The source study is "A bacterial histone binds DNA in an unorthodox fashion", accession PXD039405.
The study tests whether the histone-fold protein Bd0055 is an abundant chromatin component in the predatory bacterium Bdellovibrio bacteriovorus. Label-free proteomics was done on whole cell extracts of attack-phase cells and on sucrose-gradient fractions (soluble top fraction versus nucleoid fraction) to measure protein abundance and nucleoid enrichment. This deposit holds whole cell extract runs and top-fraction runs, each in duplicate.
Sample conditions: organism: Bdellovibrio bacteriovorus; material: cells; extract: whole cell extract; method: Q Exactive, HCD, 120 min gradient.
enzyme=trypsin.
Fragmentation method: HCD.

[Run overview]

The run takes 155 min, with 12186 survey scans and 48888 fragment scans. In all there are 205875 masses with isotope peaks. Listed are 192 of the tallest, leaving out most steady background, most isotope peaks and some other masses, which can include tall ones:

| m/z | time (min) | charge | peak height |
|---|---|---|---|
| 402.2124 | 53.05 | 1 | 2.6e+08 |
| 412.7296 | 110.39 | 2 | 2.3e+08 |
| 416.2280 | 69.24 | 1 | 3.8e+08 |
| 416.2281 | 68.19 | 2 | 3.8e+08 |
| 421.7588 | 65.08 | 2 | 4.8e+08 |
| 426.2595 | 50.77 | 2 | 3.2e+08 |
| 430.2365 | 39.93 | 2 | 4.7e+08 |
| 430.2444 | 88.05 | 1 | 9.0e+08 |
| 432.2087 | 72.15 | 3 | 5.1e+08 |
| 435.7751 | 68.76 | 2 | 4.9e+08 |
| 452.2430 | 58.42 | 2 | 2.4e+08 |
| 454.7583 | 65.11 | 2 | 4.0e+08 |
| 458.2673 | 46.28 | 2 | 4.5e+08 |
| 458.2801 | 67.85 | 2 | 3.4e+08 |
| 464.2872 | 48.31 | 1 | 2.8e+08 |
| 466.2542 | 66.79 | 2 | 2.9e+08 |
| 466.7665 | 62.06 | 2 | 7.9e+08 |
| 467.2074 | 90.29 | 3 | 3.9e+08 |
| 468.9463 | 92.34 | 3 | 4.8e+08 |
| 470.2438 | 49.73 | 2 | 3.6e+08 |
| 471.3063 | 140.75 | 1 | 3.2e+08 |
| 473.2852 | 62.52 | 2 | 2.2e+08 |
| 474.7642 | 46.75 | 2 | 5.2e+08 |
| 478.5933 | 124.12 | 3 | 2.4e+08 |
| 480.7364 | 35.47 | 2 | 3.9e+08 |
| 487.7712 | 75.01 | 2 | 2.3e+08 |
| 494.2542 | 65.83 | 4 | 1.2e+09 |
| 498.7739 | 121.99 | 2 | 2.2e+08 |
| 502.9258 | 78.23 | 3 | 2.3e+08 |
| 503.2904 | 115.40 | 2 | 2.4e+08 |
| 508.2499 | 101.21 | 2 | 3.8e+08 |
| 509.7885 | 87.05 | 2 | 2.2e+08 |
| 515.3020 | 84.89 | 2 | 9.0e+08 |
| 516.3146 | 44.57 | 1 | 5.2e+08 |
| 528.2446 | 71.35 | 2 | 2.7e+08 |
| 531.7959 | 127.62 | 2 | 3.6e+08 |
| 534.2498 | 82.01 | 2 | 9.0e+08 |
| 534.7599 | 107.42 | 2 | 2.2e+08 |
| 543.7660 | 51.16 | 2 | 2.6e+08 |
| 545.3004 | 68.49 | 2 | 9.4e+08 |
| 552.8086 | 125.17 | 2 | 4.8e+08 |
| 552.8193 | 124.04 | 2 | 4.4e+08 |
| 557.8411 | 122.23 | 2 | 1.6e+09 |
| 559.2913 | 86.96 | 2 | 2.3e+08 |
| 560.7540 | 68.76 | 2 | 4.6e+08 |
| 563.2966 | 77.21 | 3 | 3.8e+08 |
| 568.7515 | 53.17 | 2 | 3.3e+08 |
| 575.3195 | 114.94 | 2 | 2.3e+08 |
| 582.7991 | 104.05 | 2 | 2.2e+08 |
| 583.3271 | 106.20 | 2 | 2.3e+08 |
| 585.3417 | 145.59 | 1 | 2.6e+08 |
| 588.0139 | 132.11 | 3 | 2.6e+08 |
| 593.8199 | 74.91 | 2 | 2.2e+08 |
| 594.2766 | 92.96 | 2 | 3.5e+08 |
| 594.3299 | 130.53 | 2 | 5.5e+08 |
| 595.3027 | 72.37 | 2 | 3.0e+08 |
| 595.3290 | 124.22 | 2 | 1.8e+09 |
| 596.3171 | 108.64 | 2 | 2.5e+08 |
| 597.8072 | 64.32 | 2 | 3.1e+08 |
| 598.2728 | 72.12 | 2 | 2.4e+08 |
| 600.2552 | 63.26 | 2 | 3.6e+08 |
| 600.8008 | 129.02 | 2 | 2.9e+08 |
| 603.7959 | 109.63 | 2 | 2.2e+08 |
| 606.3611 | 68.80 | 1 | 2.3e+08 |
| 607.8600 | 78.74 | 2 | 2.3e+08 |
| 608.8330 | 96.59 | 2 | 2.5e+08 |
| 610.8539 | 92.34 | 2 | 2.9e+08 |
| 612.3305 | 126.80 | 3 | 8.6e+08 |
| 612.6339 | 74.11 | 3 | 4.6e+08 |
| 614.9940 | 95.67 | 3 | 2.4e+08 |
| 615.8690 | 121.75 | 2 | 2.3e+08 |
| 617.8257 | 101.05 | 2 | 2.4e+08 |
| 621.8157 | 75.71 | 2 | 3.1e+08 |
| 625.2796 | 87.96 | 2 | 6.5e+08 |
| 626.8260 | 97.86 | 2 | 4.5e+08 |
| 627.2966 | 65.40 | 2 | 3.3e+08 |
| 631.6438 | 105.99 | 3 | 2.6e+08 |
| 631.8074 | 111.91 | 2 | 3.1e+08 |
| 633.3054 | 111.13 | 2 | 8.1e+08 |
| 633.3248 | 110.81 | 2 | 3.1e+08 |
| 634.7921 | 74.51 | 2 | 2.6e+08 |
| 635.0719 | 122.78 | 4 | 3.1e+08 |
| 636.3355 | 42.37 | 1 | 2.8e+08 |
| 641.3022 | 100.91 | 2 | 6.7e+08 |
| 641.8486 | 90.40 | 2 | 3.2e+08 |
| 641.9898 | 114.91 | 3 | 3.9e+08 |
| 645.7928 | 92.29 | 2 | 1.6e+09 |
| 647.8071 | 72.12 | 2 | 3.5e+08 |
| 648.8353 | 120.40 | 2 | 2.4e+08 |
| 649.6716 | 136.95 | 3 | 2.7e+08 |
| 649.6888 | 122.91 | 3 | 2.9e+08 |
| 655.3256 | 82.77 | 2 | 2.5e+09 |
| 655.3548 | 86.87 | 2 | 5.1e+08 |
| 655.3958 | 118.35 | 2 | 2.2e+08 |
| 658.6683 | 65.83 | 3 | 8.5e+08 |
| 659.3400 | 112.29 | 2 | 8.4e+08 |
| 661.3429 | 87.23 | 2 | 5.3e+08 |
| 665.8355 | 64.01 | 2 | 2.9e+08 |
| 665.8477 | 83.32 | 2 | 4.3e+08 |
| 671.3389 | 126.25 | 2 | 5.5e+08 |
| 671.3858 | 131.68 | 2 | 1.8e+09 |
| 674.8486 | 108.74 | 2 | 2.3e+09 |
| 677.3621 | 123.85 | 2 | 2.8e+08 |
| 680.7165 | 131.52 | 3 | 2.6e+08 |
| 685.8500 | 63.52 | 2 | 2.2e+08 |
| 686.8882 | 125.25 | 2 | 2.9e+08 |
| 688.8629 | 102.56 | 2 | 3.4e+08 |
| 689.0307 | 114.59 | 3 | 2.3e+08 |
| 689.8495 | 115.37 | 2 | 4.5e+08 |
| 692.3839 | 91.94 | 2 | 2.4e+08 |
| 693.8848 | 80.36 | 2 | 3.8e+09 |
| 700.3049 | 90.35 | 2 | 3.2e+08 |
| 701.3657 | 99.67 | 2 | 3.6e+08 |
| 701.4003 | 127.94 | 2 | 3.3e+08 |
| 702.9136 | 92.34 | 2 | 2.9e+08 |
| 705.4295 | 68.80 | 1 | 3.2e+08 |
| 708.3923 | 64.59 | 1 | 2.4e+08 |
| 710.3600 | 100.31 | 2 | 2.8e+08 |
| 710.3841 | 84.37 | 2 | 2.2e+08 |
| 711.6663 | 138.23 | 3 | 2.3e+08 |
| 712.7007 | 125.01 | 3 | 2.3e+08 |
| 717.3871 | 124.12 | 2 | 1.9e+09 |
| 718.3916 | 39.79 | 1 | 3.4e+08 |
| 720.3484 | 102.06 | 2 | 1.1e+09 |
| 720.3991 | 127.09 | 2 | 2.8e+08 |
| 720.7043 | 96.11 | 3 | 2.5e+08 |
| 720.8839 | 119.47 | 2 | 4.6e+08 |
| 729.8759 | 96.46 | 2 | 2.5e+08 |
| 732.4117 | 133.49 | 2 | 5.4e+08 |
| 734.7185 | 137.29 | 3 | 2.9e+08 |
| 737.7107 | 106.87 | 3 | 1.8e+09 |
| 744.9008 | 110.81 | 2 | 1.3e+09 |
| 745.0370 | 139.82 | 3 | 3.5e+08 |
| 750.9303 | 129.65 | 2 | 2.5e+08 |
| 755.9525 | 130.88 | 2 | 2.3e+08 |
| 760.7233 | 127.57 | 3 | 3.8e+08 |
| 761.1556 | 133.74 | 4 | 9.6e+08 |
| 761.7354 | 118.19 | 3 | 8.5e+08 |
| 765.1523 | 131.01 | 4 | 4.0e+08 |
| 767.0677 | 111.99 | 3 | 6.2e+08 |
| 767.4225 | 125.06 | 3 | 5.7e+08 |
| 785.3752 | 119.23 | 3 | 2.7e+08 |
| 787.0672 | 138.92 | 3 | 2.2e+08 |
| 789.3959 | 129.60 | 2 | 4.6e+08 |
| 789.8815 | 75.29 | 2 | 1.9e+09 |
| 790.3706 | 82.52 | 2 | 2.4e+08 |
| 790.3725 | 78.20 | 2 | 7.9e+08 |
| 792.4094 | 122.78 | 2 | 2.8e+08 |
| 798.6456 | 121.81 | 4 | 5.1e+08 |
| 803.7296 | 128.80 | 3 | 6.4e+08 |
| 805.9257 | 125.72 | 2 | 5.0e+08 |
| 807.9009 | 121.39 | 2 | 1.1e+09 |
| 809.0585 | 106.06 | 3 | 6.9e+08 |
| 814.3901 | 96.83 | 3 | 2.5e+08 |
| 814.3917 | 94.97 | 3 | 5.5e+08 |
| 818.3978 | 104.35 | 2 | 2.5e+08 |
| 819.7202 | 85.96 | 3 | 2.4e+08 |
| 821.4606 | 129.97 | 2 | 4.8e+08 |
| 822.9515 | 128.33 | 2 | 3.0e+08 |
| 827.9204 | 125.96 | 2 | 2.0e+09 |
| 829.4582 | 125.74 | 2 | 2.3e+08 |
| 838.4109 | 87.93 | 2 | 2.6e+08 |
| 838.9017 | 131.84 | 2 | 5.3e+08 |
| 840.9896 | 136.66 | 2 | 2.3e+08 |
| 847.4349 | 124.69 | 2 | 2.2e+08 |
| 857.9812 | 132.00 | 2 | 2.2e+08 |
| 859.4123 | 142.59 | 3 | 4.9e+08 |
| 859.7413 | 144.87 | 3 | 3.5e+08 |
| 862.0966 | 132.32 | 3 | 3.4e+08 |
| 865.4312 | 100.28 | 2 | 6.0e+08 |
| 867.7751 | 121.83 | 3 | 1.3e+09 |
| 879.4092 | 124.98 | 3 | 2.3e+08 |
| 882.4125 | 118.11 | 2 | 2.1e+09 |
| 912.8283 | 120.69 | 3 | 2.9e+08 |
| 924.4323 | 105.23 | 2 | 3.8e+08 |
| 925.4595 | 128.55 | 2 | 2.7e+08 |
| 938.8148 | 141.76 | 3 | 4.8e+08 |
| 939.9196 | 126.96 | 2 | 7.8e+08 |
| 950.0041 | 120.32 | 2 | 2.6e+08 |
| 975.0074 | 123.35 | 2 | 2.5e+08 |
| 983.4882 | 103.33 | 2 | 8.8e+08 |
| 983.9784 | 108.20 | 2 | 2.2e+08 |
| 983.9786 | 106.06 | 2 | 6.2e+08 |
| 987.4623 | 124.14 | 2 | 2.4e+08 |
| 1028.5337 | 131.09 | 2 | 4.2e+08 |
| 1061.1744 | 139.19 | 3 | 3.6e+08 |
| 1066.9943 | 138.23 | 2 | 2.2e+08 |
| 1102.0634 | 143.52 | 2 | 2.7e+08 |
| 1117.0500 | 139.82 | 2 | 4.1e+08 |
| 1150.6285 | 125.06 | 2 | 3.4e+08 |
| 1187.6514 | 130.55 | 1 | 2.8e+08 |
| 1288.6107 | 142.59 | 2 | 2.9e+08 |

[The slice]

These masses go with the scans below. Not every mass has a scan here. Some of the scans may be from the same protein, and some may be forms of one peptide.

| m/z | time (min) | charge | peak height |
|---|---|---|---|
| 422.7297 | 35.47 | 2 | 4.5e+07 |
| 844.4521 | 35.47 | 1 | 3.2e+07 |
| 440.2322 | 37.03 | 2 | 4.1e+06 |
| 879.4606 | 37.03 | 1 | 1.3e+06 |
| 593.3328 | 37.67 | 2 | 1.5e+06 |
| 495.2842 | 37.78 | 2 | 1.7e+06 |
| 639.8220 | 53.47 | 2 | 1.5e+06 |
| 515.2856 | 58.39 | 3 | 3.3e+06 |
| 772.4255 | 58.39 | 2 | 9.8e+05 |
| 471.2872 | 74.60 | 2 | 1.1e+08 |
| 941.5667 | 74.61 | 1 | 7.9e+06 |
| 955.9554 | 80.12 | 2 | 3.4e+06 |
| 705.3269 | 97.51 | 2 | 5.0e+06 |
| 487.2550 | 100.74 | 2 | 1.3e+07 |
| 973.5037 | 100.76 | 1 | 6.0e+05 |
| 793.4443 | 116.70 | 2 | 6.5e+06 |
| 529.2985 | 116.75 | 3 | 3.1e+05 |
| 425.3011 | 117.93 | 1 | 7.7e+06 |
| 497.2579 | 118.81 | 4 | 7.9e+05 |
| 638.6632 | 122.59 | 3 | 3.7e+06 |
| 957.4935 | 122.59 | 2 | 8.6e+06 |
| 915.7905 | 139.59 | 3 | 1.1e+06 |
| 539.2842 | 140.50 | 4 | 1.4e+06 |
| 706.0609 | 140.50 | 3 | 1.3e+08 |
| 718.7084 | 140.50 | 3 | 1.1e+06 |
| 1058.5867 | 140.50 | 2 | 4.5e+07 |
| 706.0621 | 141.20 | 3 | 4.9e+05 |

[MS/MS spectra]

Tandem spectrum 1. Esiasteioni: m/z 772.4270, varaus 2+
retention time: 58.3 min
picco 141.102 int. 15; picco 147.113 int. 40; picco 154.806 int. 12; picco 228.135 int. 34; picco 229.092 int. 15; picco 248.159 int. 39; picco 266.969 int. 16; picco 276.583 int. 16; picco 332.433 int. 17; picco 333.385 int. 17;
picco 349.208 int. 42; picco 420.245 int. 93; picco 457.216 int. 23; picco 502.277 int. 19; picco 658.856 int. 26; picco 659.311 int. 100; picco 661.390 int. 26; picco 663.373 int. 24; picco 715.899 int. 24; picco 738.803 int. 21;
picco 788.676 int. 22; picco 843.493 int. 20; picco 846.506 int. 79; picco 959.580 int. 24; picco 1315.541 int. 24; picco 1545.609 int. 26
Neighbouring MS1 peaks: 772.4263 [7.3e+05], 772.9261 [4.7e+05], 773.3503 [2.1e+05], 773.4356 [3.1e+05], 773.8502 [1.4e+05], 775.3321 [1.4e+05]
Fragment annotation: 147.113 [y1] | 228.135 [b2] | 229.092 [int(NN)] | 248.159 [y2] | 349.208 [y3] | 420.245 [y4] | 658.856 [y11^2] | 661.390 [y6] | 846.506 [y7] | 959.580 [y8]
Proposed peptide: INNDQIK(cam)QIATTK
P(correct): 90%
Other possibilities: none in contention

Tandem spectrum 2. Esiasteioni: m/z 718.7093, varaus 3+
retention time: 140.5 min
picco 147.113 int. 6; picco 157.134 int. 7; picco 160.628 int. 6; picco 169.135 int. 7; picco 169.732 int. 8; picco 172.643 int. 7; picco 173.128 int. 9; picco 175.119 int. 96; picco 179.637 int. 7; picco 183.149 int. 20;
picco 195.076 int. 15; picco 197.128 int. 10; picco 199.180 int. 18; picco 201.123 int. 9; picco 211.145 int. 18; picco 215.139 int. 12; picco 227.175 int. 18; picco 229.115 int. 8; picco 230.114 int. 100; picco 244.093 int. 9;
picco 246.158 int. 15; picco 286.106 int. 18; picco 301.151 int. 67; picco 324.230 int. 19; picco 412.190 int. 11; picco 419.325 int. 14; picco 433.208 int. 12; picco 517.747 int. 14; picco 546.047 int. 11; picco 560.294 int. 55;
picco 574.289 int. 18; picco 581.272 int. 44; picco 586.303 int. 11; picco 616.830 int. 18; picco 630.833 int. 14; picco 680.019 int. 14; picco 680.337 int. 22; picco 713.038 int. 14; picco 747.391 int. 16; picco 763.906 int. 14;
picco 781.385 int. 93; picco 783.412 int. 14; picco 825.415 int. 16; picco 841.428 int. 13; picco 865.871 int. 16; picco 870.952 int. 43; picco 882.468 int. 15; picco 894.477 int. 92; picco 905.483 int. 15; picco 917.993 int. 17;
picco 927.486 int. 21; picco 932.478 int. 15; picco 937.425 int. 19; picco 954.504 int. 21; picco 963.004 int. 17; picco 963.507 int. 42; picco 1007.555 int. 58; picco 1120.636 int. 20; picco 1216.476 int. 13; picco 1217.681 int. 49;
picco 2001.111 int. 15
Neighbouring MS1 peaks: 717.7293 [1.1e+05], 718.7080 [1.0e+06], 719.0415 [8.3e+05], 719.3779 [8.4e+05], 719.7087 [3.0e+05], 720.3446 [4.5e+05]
Fragment annotation: 173.128 [int(SI-CO)] | 175.119 [y1] | 183.149 [int(IP-CO)] | 197.128 [int(IT-H2O)] | 199.180 [int(II-CO)] | 201.123 [int(SI)] | 211.145 [int(IP)] | 215.139 [int(IT)] | 227.175 [int(II)] | 230.114 [b2] | 244.093 [int(QD)] | 301.151 [b3] | 324.230 [int(IIP)] | 581.272 [y4] | 680.337 [y5] | 713.038 [parent-NH3^3] | 781.385 [y6] | 870.952 [y15^2] | 894.477 [y7] | 927.486 [y16^2] | 937.425 [b9] | 954.504 [y17-NH3^2] | 963.004 [y17^2] | 1007.555 [y8] | 1120.636 [y9] | 1217.681 [y10]
Proposed peptide: TQALGDSIIPIIITVYQDR with a calcium ion in place of two protons (+37.947 Da); the site is not settled
P(correct): 90%
Other possibilities: none in contention

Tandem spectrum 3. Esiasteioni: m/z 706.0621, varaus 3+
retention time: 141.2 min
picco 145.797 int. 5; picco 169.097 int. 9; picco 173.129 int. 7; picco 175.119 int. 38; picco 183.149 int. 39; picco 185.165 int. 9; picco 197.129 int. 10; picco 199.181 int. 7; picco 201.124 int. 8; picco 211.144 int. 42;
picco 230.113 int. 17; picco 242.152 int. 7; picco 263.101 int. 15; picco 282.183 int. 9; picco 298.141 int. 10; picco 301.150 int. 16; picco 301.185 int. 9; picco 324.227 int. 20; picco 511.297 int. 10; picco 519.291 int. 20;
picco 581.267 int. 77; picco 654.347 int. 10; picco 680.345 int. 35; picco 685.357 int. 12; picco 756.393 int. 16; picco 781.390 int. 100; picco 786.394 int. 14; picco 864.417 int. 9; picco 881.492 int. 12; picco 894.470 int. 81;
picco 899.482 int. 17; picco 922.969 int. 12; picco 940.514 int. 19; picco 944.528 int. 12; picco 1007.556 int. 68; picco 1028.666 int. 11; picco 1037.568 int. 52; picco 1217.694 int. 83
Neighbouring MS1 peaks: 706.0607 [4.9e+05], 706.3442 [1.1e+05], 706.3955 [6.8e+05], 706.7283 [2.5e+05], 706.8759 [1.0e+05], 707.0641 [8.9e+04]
Against scan 2, this peptide measures about 37.94 Da lighter. Shared peaks include scan 2's b3, y1, y4, y5, y6, y7, y8 and y10. Moved by the same mass: that scan's b9 to 899.482.
Fragment annotation: 173.129 [int(SI-CO)] | 175.119 [y1] | 183.149 [int(IP-CO)] | 201.124 [int(SI)] | 211.144 [int(IP)] | 230.113 [b2] | 242.152 [int(ALG)] | 301.150 [b3] | 324.227 [int(IIP)] | 581.267 [y4] | 680.345 [y5] | 781.390 [y6] | 786.394 [b8] | 894.470 [y7] | 899.482 [b9] | 1007.556 [y8] | 1217.694 [y10]
Proposed peptide: TQALGDSIIPIIITVYQDR
P(correct): 99%
Other possibilities: none in contention
Another precursor seems to contribute: FDLPAIADYFLK, charge 2, m/z 706.88; its peaks: 263.101 [b2] | 685.357 [y5] | 756.393 [y6] | 940.514 [y8] | 1037.568 [y9]

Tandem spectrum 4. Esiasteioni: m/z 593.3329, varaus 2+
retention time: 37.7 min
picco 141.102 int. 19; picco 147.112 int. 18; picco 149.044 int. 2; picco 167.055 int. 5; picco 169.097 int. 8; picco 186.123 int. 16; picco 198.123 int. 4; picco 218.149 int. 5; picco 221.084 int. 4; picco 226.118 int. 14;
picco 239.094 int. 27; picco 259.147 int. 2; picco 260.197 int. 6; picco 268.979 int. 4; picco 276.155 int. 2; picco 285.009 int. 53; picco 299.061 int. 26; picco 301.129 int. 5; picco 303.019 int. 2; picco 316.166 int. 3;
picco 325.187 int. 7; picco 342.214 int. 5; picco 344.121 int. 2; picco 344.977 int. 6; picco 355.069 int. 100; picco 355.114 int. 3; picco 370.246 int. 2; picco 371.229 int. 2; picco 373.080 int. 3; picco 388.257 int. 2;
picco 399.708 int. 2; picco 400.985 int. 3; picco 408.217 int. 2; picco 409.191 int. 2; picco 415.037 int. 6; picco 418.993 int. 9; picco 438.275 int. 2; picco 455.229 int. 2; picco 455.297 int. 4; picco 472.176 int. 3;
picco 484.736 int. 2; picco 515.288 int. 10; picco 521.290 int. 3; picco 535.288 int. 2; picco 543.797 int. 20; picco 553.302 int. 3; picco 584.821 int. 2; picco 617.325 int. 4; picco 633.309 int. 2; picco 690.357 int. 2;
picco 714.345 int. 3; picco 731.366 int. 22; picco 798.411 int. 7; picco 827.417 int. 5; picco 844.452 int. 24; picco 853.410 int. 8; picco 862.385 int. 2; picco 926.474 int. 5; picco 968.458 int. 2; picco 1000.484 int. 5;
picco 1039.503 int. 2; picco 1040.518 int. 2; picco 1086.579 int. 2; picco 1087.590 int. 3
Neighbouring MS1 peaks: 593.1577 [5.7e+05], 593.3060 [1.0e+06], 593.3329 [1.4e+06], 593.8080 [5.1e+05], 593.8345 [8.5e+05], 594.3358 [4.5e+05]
Fragment annotation: 147.112 [y1] | 260.197 [y2] | 325.187 [b3-NH3] | 342.214 [b3] | 344.121 [int(NND)] | 370.246 [y3-H2O] | 371.229 [y3-NH3] | 388.257 [y3] | 399.708 [b7^2] | 438.275 [b4-NH3] | 455.229 [b8-NH3^2] | 455.297 [b4] | 472.176 [int(NNDQ)] | 515.288 [y8^2] | 535.288 [y9-NH3^2] | 543.797 [y9^2] | 584.821 [parent-NH3^2] | 617.325 [y5] | 714.345 [y6-NH3] | 731.366 [y6] | 798.411 [b7] | 827.417 [y7-NH3] | 844.452 [y7] | 926.474 [b8] | 1086.579 [y9] | 1087.590 [y9 isotope]
Proposed peptide: VGK(cam)INNDQIK
P(correct): 90%
Other possibilities: none in contention

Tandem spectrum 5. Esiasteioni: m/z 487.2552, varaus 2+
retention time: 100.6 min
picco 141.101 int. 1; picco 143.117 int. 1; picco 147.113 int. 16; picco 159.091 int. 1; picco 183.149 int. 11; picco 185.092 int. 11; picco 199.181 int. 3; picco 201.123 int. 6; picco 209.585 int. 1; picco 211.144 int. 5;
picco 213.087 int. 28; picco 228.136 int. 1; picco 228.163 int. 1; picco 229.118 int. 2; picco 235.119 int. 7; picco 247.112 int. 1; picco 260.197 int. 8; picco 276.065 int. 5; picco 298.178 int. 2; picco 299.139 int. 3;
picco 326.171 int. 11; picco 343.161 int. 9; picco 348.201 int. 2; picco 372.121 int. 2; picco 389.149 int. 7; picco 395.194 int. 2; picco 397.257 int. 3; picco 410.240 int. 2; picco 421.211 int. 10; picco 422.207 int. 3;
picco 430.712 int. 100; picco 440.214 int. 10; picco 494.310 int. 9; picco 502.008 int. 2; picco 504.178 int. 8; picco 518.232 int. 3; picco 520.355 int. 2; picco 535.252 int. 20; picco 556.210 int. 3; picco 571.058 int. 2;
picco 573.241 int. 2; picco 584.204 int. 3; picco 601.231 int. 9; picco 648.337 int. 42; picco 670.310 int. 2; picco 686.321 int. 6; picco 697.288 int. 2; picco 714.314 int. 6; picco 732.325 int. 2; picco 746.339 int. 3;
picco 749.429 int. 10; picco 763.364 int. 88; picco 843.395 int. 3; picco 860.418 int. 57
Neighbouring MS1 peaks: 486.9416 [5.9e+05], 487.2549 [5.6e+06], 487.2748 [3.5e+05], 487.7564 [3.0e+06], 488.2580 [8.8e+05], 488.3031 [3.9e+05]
Fragment annotation: 147.113 [y1] | 183.149 [a2] | 185.092 [int(PD-CO)] | 201.123 [int(DL-CO)] | 211.144 [b2] | 213.087 [int(PD)] | 229.118 [int(DL)] | 260.197 [y2] | 276.065 [int(N(deam)C(cam))] | 298.178 [a3] | 326.171 [b3] | 389.149 [int(LN(deam)C(cam))] | 430.712 [y7^2] | 504.178 [int(DLN(deam)C(cam))] | 518.232 [y4-NH3] | 535.252 [y4] | 601.231 [int(PDLN(deam)C(cam))] | 648.337 [y5] | 686.321 [a6] | 697.288 [b6-NH3] | 714.314 [b6] | 746.339 [y6-NH3] | 763.364 [y6] | 843.395 [y7-NH3] | 860.418 [y7]
Proposed peptide: LPDLN(deam)C(cam)LK
P(correct): 98%
Other possibilities: none in contention

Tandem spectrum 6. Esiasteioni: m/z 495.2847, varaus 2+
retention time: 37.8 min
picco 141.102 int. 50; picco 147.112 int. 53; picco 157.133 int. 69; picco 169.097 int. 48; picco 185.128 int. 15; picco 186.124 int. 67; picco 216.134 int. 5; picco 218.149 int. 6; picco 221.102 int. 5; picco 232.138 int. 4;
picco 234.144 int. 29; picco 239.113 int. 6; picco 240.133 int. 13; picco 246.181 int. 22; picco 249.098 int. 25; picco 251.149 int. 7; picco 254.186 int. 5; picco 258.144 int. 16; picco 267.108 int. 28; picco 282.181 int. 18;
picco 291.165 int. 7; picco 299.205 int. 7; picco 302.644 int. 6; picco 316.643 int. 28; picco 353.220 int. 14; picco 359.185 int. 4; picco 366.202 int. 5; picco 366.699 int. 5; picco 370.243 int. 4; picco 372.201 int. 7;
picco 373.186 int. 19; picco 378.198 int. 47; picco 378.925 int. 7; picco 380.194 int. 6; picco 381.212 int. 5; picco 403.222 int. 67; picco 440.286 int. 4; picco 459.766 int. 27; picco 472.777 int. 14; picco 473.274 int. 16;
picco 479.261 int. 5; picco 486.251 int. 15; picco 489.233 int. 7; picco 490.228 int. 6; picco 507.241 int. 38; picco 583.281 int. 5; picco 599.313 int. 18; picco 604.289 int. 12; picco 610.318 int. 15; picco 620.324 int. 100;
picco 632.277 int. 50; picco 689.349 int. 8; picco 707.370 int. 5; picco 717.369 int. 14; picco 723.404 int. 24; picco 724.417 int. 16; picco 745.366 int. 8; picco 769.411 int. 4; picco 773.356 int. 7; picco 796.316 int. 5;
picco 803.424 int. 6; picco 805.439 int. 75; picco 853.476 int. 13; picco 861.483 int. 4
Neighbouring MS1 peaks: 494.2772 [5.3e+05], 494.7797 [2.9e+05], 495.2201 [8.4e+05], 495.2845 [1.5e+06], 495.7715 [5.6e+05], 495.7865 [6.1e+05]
Fragment annotation: 147.112 [y1] | 157.133 [a2] | 185.128 [b2] | 216.134 [y2-H2O] | 234.144 [y2] | 291.165 [y3] | 299.205 [int(LK(cam))] | 353.220 [b3-NH3] | 370.243 [b3] | 378.198 [y4] | 403.222 [y7^2] | 459.766 [y8^2] | 489.233 [y5-H2O] | 507.241 [y5] | 620.324 [y6] | 805.439 [y7]
Proposed peptide: ALK(cam)LESGSK
P(correct): 90%
Other possibilities: none in contention

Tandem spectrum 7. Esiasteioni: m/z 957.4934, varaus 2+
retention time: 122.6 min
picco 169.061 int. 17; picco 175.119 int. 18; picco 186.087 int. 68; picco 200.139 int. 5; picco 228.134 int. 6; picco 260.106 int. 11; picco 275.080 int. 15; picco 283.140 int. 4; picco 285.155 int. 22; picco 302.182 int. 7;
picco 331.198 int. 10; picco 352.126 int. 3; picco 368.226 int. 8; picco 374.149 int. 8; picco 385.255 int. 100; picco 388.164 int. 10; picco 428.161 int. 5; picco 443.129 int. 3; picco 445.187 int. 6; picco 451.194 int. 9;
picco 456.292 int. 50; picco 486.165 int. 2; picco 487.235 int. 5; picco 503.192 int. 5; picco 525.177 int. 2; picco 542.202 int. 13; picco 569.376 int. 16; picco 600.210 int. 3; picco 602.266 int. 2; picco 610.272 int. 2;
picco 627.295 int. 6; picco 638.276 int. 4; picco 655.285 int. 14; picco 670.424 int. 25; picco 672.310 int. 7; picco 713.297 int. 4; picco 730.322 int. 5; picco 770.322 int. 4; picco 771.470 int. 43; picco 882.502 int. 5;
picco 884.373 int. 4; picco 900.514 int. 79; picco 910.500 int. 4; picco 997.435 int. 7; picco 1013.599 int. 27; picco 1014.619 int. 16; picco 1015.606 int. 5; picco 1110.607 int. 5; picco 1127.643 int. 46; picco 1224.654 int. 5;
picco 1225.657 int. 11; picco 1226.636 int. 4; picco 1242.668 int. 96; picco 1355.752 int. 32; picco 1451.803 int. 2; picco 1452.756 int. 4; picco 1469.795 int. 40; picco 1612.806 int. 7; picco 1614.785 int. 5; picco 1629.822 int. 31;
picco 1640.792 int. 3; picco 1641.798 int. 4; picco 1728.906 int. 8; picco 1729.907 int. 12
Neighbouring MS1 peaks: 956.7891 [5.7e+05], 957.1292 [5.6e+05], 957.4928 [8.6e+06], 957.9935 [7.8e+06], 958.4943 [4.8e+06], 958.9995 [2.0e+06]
Fragment annotation: 169.061 [b2-NH3] | 175.119 [y1] | 186.087 [b2] | 200.139 [int(QV-CO)] | 228.134 [int(QV)] | 260.106 [int(VC(cam))] | 275.080 [int(C(cam)N)] | 285.155 [b3] | 368.226 [y3-NH3] | 374.149 [int(VC(cam)N)] | 385.255 [y3] | 388.164 [int(QVC(cam))] | 428.161 [b4-NH3] | 445.187 [b4] | 456.292 [y4] | 487.235 [int(VC(cam)NL)] | 503.192 [int(C(cam)NLD)] | 542.202 [b5-NH3] | 569.376 [y5] | 655.285 [b6-NH3] | 670.424 [y6] | 672.310 [b6] | 771.470 [y7] | 882.502 [y8-H2O] | 900.514 [y8] | 997.435 [b9-NH3] | 1013.599 [y9] | 1110.607 [y10-NH3] | 1127.643 [y10] | 1224.654 [y11-H2O] | 1242.668 [y11] | 1355.752 [y12] | 1452.756 [y13-NH3] | 1469.795 [y13] | 1612.806 [y14-NH3] | 1629.822 [y14] | 1728.906 [y15] | 1729.907 [y15 isotope]
Proposed peptide: GQVC(cam)NLDNIETTLAPLR
P(correct): 99%
Other possibilities: none in contention

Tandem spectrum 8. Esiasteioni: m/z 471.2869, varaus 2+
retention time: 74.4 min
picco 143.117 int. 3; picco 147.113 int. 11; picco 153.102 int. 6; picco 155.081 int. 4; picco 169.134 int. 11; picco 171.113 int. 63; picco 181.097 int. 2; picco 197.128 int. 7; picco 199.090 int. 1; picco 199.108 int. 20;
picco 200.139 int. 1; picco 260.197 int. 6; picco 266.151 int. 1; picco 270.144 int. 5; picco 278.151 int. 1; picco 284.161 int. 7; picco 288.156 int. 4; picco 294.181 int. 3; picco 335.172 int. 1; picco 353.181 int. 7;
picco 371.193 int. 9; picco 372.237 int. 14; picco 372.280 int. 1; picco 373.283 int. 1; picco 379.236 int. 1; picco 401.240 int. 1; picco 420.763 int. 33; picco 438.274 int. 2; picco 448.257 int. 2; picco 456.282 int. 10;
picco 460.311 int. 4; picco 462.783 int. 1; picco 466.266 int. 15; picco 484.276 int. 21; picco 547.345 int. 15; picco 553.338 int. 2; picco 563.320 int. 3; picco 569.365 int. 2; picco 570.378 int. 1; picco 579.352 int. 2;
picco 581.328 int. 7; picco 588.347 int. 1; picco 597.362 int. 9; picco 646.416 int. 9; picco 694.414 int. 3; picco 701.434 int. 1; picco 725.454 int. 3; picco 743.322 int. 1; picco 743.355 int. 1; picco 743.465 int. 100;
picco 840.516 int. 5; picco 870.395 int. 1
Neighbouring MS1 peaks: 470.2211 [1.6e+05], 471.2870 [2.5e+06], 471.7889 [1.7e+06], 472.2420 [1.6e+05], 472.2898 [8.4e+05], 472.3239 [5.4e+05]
Fragment annotation: 147.113 [y1] | 169.134 [int(PV-CO)] | 171.113 [a2] | 181.097 [b2-H2O] | 197.128 [int(PV)] | 199.108 [b2] | 260.197 [y2] | 266.151 [int(PVS-H2O)] | 270.144 [int(SSL-H2O)] | 278.151 [b3-H2O] | 284.161 [int(PVS)] | 288.156 [int(SSL)] | 294.181 [int(PPV)] | 371.193 [int(PVSS)] | 372.237 [y7^2] | 373.283 [y3] | 401.240 [int(SSLI)] | 420.763 [y8^2] | 460.311 [y4] | 484.276 [int(PVSSL)] | 547.345 [y5] | 581.328 [int(PPVSSL)] | 597.362 [int(PVSSLI)] | 646.416 [y6] | 725.454 [y7-H2O] | 743.465 [y7] | 840.516 [y8]
Proposed peptide: TPPVSSLIK
P(correct): 99%
Other possibilities: none in contention

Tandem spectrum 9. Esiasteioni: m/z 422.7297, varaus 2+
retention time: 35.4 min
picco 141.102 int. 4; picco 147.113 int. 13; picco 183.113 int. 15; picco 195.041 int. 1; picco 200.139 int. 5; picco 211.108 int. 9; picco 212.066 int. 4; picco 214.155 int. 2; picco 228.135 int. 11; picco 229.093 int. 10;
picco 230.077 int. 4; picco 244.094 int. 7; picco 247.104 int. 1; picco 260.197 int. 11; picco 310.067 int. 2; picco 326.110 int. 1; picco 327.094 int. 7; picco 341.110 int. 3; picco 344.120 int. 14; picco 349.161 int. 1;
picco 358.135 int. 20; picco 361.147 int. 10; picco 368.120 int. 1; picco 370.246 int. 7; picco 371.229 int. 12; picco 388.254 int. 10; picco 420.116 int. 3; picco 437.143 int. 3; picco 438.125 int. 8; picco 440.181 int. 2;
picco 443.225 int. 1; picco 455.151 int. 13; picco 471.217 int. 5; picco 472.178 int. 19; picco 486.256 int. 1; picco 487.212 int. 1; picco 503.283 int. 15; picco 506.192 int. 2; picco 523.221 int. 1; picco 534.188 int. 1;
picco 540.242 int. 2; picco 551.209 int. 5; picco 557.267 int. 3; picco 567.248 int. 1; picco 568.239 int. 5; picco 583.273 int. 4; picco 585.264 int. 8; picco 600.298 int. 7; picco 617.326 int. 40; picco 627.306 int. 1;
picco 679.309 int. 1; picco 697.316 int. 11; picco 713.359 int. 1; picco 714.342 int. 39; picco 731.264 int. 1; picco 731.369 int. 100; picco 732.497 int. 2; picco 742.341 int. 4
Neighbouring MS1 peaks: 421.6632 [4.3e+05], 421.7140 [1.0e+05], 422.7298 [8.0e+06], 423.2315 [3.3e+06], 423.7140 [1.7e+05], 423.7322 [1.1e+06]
Against scan 4, the neutral mass is about 341.21 Da lighter. Shared peaks include scan 4's y1, y2, y3, y5 and y6. Moved by the same mass: that scan's b8 to 585.264 (b5 here).
Fragment annotation: 147.113 [y1] | 200.139 [a2] | 211.108 [b2-NH3] | 228.135 [b2] | 229.093 [int(NN)] | 230.077 [int(ND)] | 244.094 [int(DQ)] | 260.197 [y2] | 344.120 [int(NND)] | 358.135 [int(NDQ)] | 370.246 [y3-H2O] | 371.229 [y3-NH3] | 388.254 [y3] | 440.181 [b4-NH3] | 471.217 [int(NDQI)] | 472.178 [int(NNDQ)] | 486.256 [y4-NH3] | 503.283 [y4] | 557.267 [a5] | 567.248 [b5-H2O] | 568.239 [b5-NH3] | 585.264 [b5] | 600.298 [y5-NH3] | 617.326 [y5] | 713.359 [y6-H2O] | 714.342 [y6-NH3] | 731.369 [y6]
Proposed peptide: INNDQIK
P(correct): 99%
Other possibilities: none in contention

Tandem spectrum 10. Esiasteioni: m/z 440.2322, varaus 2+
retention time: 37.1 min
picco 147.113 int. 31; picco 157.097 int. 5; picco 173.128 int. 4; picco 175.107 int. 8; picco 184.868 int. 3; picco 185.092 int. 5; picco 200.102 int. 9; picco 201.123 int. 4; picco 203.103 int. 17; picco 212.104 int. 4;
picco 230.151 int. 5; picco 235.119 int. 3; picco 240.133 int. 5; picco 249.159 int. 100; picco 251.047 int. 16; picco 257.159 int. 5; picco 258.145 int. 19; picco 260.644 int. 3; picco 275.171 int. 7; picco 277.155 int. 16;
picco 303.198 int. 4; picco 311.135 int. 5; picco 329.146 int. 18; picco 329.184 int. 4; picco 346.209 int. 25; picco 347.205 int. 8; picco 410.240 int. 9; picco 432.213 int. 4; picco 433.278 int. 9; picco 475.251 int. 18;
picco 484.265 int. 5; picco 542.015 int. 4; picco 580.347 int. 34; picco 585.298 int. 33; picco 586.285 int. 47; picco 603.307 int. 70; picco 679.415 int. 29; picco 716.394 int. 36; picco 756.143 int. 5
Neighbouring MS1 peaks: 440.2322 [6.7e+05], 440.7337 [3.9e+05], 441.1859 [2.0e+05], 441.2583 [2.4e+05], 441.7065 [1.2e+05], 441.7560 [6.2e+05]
Fragment annotation: 147.113 [y1] | 200.102 [int(AQ)] | 249.159 [a2] | 257.159 [y2-H2O] | 258.145 [y2-NH3] | 275.171 [y2] | 277.155 [b2] | 311.135 [int(QEA-H2O)] | 329.146 [int(QEA)] | 329.184 [y3-NH3] | 346.209 [y3] | 475.251 [y4] | 585.298 [y5-H2O] | 586.285 [y5-NH3] | 603.307 [y5] | 716.394 [y6]
Proposed peptide: YLQEAQK
P(correct): 99%
Other possibilities: none in contention

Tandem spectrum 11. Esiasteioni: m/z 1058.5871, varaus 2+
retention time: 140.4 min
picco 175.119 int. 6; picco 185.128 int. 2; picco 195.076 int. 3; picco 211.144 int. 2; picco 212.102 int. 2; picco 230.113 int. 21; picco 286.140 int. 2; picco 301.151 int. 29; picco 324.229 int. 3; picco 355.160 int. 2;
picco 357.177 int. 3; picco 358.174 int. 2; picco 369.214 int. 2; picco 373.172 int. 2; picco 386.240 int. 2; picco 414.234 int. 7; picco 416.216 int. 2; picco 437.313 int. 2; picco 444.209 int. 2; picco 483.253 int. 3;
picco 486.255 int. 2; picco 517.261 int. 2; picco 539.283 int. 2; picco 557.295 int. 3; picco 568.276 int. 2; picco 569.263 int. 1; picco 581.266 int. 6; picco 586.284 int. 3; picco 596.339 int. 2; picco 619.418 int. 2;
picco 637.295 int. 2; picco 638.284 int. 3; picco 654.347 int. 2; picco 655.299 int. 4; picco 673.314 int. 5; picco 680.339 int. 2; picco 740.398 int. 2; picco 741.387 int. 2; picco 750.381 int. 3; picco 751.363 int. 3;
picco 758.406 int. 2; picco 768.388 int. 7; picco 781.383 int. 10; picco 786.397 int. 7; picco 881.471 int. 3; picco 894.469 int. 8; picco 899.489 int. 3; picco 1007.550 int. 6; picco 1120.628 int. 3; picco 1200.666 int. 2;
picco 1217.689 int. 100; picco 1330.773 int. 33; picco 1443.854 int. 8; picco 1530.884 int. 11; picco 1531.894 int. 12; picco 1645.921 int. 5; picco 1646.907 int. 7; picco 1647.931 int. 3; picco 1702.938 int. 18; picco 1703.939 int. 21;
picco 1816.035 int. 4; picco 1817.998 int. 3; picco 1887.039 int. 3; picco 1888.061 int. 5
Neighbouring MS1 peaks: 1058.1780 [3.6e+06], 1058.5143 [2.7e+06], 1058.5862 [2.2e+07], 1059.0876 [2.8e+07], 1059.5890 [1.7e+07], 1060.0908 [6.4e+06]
Same neutral mass as scan 3, at another charge. Recurring here: that scan's b9, y1, y4, y5, y6, y7, y8 and y10.
Fragment annotation: 175.119 [y1] | 185.128 [int(AL)] | 211.144 [int(IP)] | 212.102 [b2-H2O] | 230.113 [b2] | 286.140 [int(LGD)] | 301.151 [b3] | 324.229 [int(IIP)] | 357.177 [int(ALGD)] | 373.172 [int(LGDS)] | 386.240 [a4] | 414.234 [b4] | 437.313 [int(IIPI)] | 568.276 [b6-H2O] | 569.263 [b6-NH3] | 581.266 [y4] | 586.284 [b6] | 655.299 [b7-H2O] | 673.314 [b7] | 680.339 [y5] | 758.406 [a8] | 768.388 [b8-H2O] | 781.383 [y6] | 786.397 [b8] | 881.471 [b9-H2O] | 894.469 [y7] | 899.489 [b9] | 1007.550 [y8] | 1120.628 [y9] | 1200.666 [y10-NH3] | 1217.689 [y10] | 1330.773 [y11] | 1443.854 [y12] | 1530.884 [y13] | 1531.894 [y13 isotope] | 1645.921 [y14] | 1702.938 [y15] | 1703.939 [y15 isotope] | 1816.035 [y16] | 1887.039 [y17]
Proposed peptide: TQALGDSIIPIIITVYQDR
P(correct): 99%
Other possibilities: none in contention

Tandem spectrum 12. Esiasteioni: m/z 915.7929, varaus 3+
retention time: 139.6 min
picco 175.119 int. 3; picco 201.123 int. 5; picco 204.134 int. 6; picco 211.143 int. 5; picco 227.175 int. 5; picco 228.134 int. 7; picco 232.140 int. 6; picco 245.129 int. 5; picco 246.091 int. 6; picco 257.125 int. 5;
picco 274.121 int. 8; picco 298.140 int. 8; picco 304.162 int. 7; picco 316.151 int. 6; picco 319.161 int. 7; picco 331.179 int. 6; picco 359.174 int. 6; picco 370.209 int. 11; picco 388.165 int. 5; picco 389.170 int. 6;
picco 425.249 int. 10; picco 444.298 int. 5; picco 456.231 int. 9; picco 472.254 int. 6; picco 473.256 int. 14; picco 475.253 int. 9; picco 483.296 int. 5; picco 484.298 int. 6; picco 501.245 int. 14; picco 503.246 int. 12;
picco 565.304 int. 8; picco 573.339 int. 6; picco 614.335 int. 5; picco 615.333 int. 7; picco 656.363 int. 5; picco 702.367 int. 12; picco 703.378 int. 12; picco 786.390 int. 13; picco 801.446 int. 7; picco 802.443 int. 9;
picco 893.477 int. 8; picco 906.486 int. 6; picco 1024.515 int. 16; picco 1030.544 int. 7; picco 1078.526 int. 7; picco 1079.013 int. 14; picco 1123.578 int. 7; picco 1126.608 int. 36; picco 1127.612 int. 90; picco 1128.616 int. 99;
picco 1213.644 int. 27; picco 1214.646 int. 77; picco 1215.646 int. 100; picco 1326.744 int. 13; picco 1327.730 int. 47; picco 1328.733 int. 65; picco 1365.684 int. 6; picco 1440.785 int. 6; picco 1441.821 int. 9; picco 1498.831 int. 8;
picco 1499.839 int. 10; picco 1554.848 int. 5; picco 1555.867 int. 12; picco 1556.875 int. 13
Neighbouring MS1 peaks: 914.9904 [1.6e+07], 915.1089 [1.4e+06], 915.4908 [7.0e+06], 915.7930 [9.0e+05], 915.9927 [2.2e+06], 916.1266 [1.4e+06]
Fragment annotation: 201.123 [a2] | 204.134 [y2] | 298.140 [b3-H2O] | 316.151 [b3] | 319.161 [y3] | 565.304 [y5] | 656.363 [b7] | 893.477 [y8] | 1024.515 [y9] | 1123.578 [y10] | 1365.684 [y13]
Proposed peptide: IDSIVGAPFVMSYGGQVMSLQFVDGK
P(correct): 90%
Other possibilities: none in contention

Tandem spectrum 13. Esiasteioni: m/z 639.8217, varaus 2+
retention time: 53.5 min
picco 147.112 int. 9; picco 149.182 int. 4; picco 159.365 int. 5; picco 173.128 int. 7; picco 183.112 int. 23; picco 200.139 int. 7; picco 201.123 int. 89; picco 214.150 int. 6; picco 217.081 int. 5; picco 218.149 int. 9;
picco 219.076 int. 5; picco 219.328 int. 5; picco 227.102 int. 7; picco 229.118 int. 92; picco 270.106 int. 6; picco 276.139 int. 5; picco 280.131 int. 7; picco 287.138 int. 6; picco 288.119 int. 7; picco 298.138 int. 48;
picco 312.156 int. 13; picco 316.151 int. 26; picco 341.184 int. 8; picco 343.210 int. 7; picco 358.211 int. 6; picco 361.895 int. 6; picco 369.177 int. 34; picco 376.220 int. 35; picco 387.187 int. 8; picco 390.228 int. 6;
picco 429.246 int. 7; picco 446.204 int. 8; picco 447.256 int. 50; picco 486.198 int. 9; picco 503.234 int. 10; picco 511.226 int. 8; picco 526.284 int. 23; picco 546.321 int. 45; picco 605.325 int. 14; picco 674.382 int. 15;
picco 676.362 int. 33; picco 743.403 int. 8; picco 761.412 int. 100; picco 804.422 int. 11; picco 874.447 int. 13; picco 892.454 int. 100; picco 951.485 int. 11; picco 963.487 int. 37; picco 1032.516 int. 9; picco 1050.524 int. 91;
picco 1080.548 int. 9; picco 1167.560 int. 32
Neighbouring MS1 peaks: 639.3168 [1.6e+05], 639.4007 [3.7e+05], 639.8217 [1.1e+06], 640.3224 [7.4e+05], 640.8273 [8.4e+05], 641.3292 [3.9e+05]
Fragment annotation: 147.112 [y1] | 200.139 [y2-H2O] | 201.123 [a2] | 217.081 [int(ES)] | 218.149 [y2] | 229.118 [b2] | 270.106 [int(ESA-H2O)] | 288.119 [int(ESA)] | 298.138 [b3-H2O] | 316.151 [b3] | 358.211 [y4-H2O] | 369.177 [b4-H2O] | 376.220 [y4] | 387.187 [b4] | 429.246 [y5-H2O] | 446.204 [int(MSQV)] | 447.256 [y5] | 546.321 [y6] | 674.382 [y7] | 743.403 [y8-H2O] | 761.412 [y8] | 874.447 [y9-H2O] | 892.454 [y9] | 963.487 [y10] | 1032.516 [y11-H2O] | 1050.524 [y11]
Proposed peptide: VESAMSQVAGTAK
P(correct): 99%
Other possibilities: none in contention

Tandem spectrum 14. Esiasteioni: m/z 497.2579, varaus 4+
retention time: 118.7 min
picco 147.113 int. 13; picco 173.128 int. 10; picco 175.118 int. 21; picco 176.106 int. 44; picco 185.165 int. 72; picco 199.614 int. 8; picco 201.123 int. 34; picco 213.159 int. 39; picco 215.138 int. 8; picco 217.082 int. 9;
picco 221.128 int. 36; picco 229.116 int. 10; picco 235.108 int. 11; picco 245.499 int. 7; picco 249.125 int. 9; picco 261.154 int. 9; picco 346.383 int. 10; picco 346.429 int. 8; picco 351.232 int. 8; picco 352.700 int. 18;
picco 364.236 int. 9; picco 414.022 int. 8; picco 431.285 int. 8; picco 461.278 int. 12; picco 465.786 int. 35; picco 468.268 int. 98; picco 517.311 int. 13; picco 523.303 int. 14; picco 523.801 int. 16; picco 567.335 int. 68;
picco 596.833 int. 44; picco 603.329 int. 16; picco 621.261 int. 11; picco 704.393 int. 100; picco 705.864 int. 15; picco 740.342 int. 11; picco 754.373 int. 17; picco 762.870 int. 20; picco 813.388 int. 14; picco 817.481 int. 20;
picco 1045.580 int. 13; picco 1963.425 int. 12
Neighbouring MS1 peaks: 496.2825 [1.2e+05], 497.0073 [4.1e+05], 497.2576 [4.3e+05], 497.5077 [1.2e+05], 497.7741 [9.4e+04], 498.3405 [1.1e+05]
Fragment annotation: 175.118 [y1] | 185.165 [a2] | 201.123 [int(DL-CO)] | 213.159 [b2] | 217.082 [int(TN(deam))] | 221.128 [int(FT-CO)] | 229.116 [int(DL)] | 249.125 [int(FT)] | 352.700 [y6^2] | 364.236 [int(LLH)] | 461.278 [b4] | 465.786 [y8^2] | 468.268 [y4] | 523.303 [y9^2] | 523.801 [y9^2 isotope] | 567.335 [y5] | 596.833 [y10^2] | 704.393 [y6] | 762.870 [y13^2] | 813.388 [y14^2] | 817.481 [y7] | 1045.580 [y9]
Proposed peptide: IVFTN(deam)GC(cam)FDLLHVGHVR at M+1
P(correct): 90%
Other possibilities: none in contention

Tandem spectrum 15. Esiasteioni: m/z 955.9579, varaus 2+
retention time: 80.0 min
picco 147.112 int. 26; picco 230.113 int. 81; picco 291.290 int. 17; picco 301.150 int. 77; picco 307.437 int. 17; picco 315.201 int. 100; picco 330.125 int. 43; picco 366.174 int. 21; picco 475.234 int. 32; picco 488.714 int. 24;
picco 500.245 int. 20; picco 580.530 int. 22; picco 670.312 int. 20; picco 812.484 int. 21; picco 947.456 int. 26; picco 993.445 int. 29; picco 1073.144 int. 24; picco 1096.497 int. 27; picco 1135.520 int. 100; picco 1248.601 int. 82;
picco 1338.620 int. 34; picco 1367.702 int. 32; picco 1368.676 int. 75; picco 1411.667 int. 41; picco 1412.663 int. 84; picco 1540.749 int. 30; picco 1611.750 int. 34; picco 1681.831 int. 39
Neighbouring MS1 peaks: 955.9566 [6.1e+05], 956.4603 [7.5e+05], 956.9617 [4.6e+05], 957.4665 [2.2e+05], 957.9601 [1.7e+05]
Fragment annotation: none
Proposed peptide: not identified

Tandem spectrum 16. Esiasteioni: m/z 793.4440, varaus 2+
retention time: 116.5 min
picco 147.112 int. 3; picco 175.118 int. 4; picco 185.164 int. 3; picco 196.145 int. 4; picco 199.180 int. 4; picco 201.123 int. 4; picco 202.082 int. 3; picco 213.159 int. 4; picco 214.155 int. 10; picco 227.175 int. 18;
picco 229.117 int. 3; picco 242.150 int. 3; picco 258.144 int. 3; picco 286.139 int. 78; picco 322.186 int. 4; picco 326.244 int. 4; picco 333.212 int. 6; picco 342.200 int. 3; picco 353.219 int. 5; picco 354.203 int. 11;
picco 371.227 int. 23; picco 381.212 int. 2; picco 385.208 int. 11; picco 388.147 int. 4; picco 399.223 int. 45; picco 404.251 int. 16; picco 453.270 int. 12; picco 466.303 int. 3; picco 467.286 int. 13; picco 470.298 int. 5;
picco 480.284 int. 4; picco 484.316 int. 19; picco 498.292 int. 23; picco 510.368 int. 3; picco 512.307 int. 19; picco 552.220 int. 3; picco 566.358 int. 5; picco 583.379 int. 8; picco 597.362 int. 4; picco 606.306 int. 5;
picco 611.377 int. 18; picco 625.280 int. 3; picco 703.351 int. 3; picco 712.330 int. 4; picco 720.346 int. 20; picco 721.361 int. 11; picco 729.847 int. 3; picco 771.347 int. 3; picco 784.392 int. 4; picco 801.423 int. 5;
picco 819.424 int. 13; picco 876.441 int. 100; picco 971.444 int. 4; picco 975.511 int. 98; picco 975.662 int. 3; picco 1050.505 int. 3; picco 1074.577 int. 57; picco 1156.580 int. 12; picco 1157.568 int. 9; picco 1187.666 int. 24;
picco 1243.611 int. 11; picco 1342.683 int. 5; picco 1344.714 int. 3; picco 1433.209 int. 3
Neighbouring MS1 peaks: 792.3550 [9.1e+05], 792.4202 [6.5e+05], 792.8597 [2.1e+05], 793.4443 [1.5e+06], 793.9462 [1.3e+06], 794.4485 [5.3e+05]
Fragment annotation: 147.112 [y1] | 185.164 [int(LV-CO)] | 199.180 [int(LL-CO)] | 201.123 [int(DL-CO)] | 202.082 [int(NS)] | 213.159 [int(LV)] | 227.175 [int(LL)] | 229.117 [int(DL)] | 258.144 [a3] | 286.139 [b3] | 326.244 [int(LLV)] | 333.212 [y3] | 342.200 [int(DLL)] | 371.227 [a4] | 381.212 [b4-H2O] | 388.147 [int(NSDA)] | 399.223 [b4] | 404.251 [y4] | 484.316 [a5] | 512.307 [b5] | 583.379 [a6] | 606.306 [y6] | 611.377 [b6] | 720.346 [y7] | 801.423 [y8-H2O] | 819.424 [y8] | 876.441 [y9] | 975.511 [y10] | 1074.577 [y11] | 1187.666 [y12]
Proposed peptide: LGDLLVVGVNSDASVK
P(correct): 99%
Other possibilities: none in contention

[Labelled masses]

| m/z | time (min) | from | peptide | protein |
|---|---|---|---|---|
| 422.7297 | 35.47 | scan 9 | INNDQIK | rplK |
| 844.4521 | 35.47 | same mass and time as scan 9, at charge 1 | INNDQIK | rplK |
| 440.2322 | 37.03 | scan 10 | YLQEAQK | rfaE |
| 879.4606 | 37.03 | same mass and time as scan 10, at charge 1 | YLQEAQK | rfaE |
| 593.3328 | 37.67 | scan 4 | VGK(cam)INNDQIK | rplK |
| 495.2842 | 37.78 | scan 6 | ALK(cam)LESGSK | rplK |
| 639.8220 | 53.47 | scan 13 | VESAMSQVAGTAK | rplK |
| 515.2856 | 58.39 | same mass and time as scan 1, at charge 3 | INNDQIK(cam)QIATTK | rplK |
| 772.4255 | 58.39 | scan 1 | INNDQIK(cam)QIATTK | rplK |
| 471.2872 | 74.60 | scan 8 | TPPVSSLIK | rplK |
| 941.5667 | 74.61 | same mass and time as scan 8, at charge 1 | TPPVSSLIK | rplK |
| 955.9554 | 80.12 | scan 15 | unassigned | - |
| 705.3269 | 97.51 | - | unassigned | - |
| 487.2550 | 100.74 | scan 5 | LPDLN(deam)C(cam)LK | rplK |
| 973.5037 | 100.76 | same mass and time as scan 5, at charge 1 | LPDLN(deam)C(cam)LK | rplK |
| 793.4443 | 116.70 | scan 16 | LGDLLVVGVNSDASVK | rfaE |
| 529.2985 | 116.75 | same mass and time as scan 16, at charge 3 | LGDLLVVGVNSDASVK | rfaE |
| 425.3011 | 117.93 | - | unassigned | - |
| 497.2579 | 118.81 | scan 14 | IVFTN(deam)GC(cam)FDLLHVGHVR at M+1 | rfaE |
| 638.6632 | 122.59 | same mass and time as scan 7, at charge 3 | GQVC(cam)NLDNIETTLAPLR | rfaE |
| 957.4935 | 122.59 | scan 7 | GQVC(cam)NLDNIETTLAPLR | rfaE |
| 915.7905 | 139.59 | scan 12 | IDSIVGAPFVMSYGGQVMSLQFVDGK | rfaE |
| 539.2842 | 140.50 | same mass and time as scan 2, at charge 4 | TQALGDSIIPIIITVYQDR plus a calcium ion in place of two protons (+37.947 Da), site not determined | rplK |
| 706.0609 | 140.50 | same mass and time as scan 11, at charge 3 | TQALGDSIIPIIITVYQDR | rplK |
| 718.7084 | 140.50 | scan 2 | TQALGDSIIPIIITVYQDR + a calcium ion in place of two protons (+37.947 Da) (site open) | rplK |
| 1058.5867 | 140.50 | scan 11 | TQALGDSIIPIIITVYQDR | rplK |
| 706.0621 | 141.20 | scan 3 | TQALGDSIIPIIITVYQDR | rplK |

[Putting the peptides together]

- Scans 1, 2, 3, 4, 5, 6, 8, 9, 11 and 13: 8 peptides of Large ribosomal subunit protein uL11 (rplK, P62432). These scans cover residues 46-64, 72-80, 82-90 and 97-133 of its 140 residues.
- Scans 7, 10, 12, 14 and 16: 5 peptides of D-glycero-beta-D-manno-heptose 1-phosphate adenylyltransferase (rfaE, Q6MI94). These scans cover residues 2-18, 24-63 and 119-144 of its 155 residues.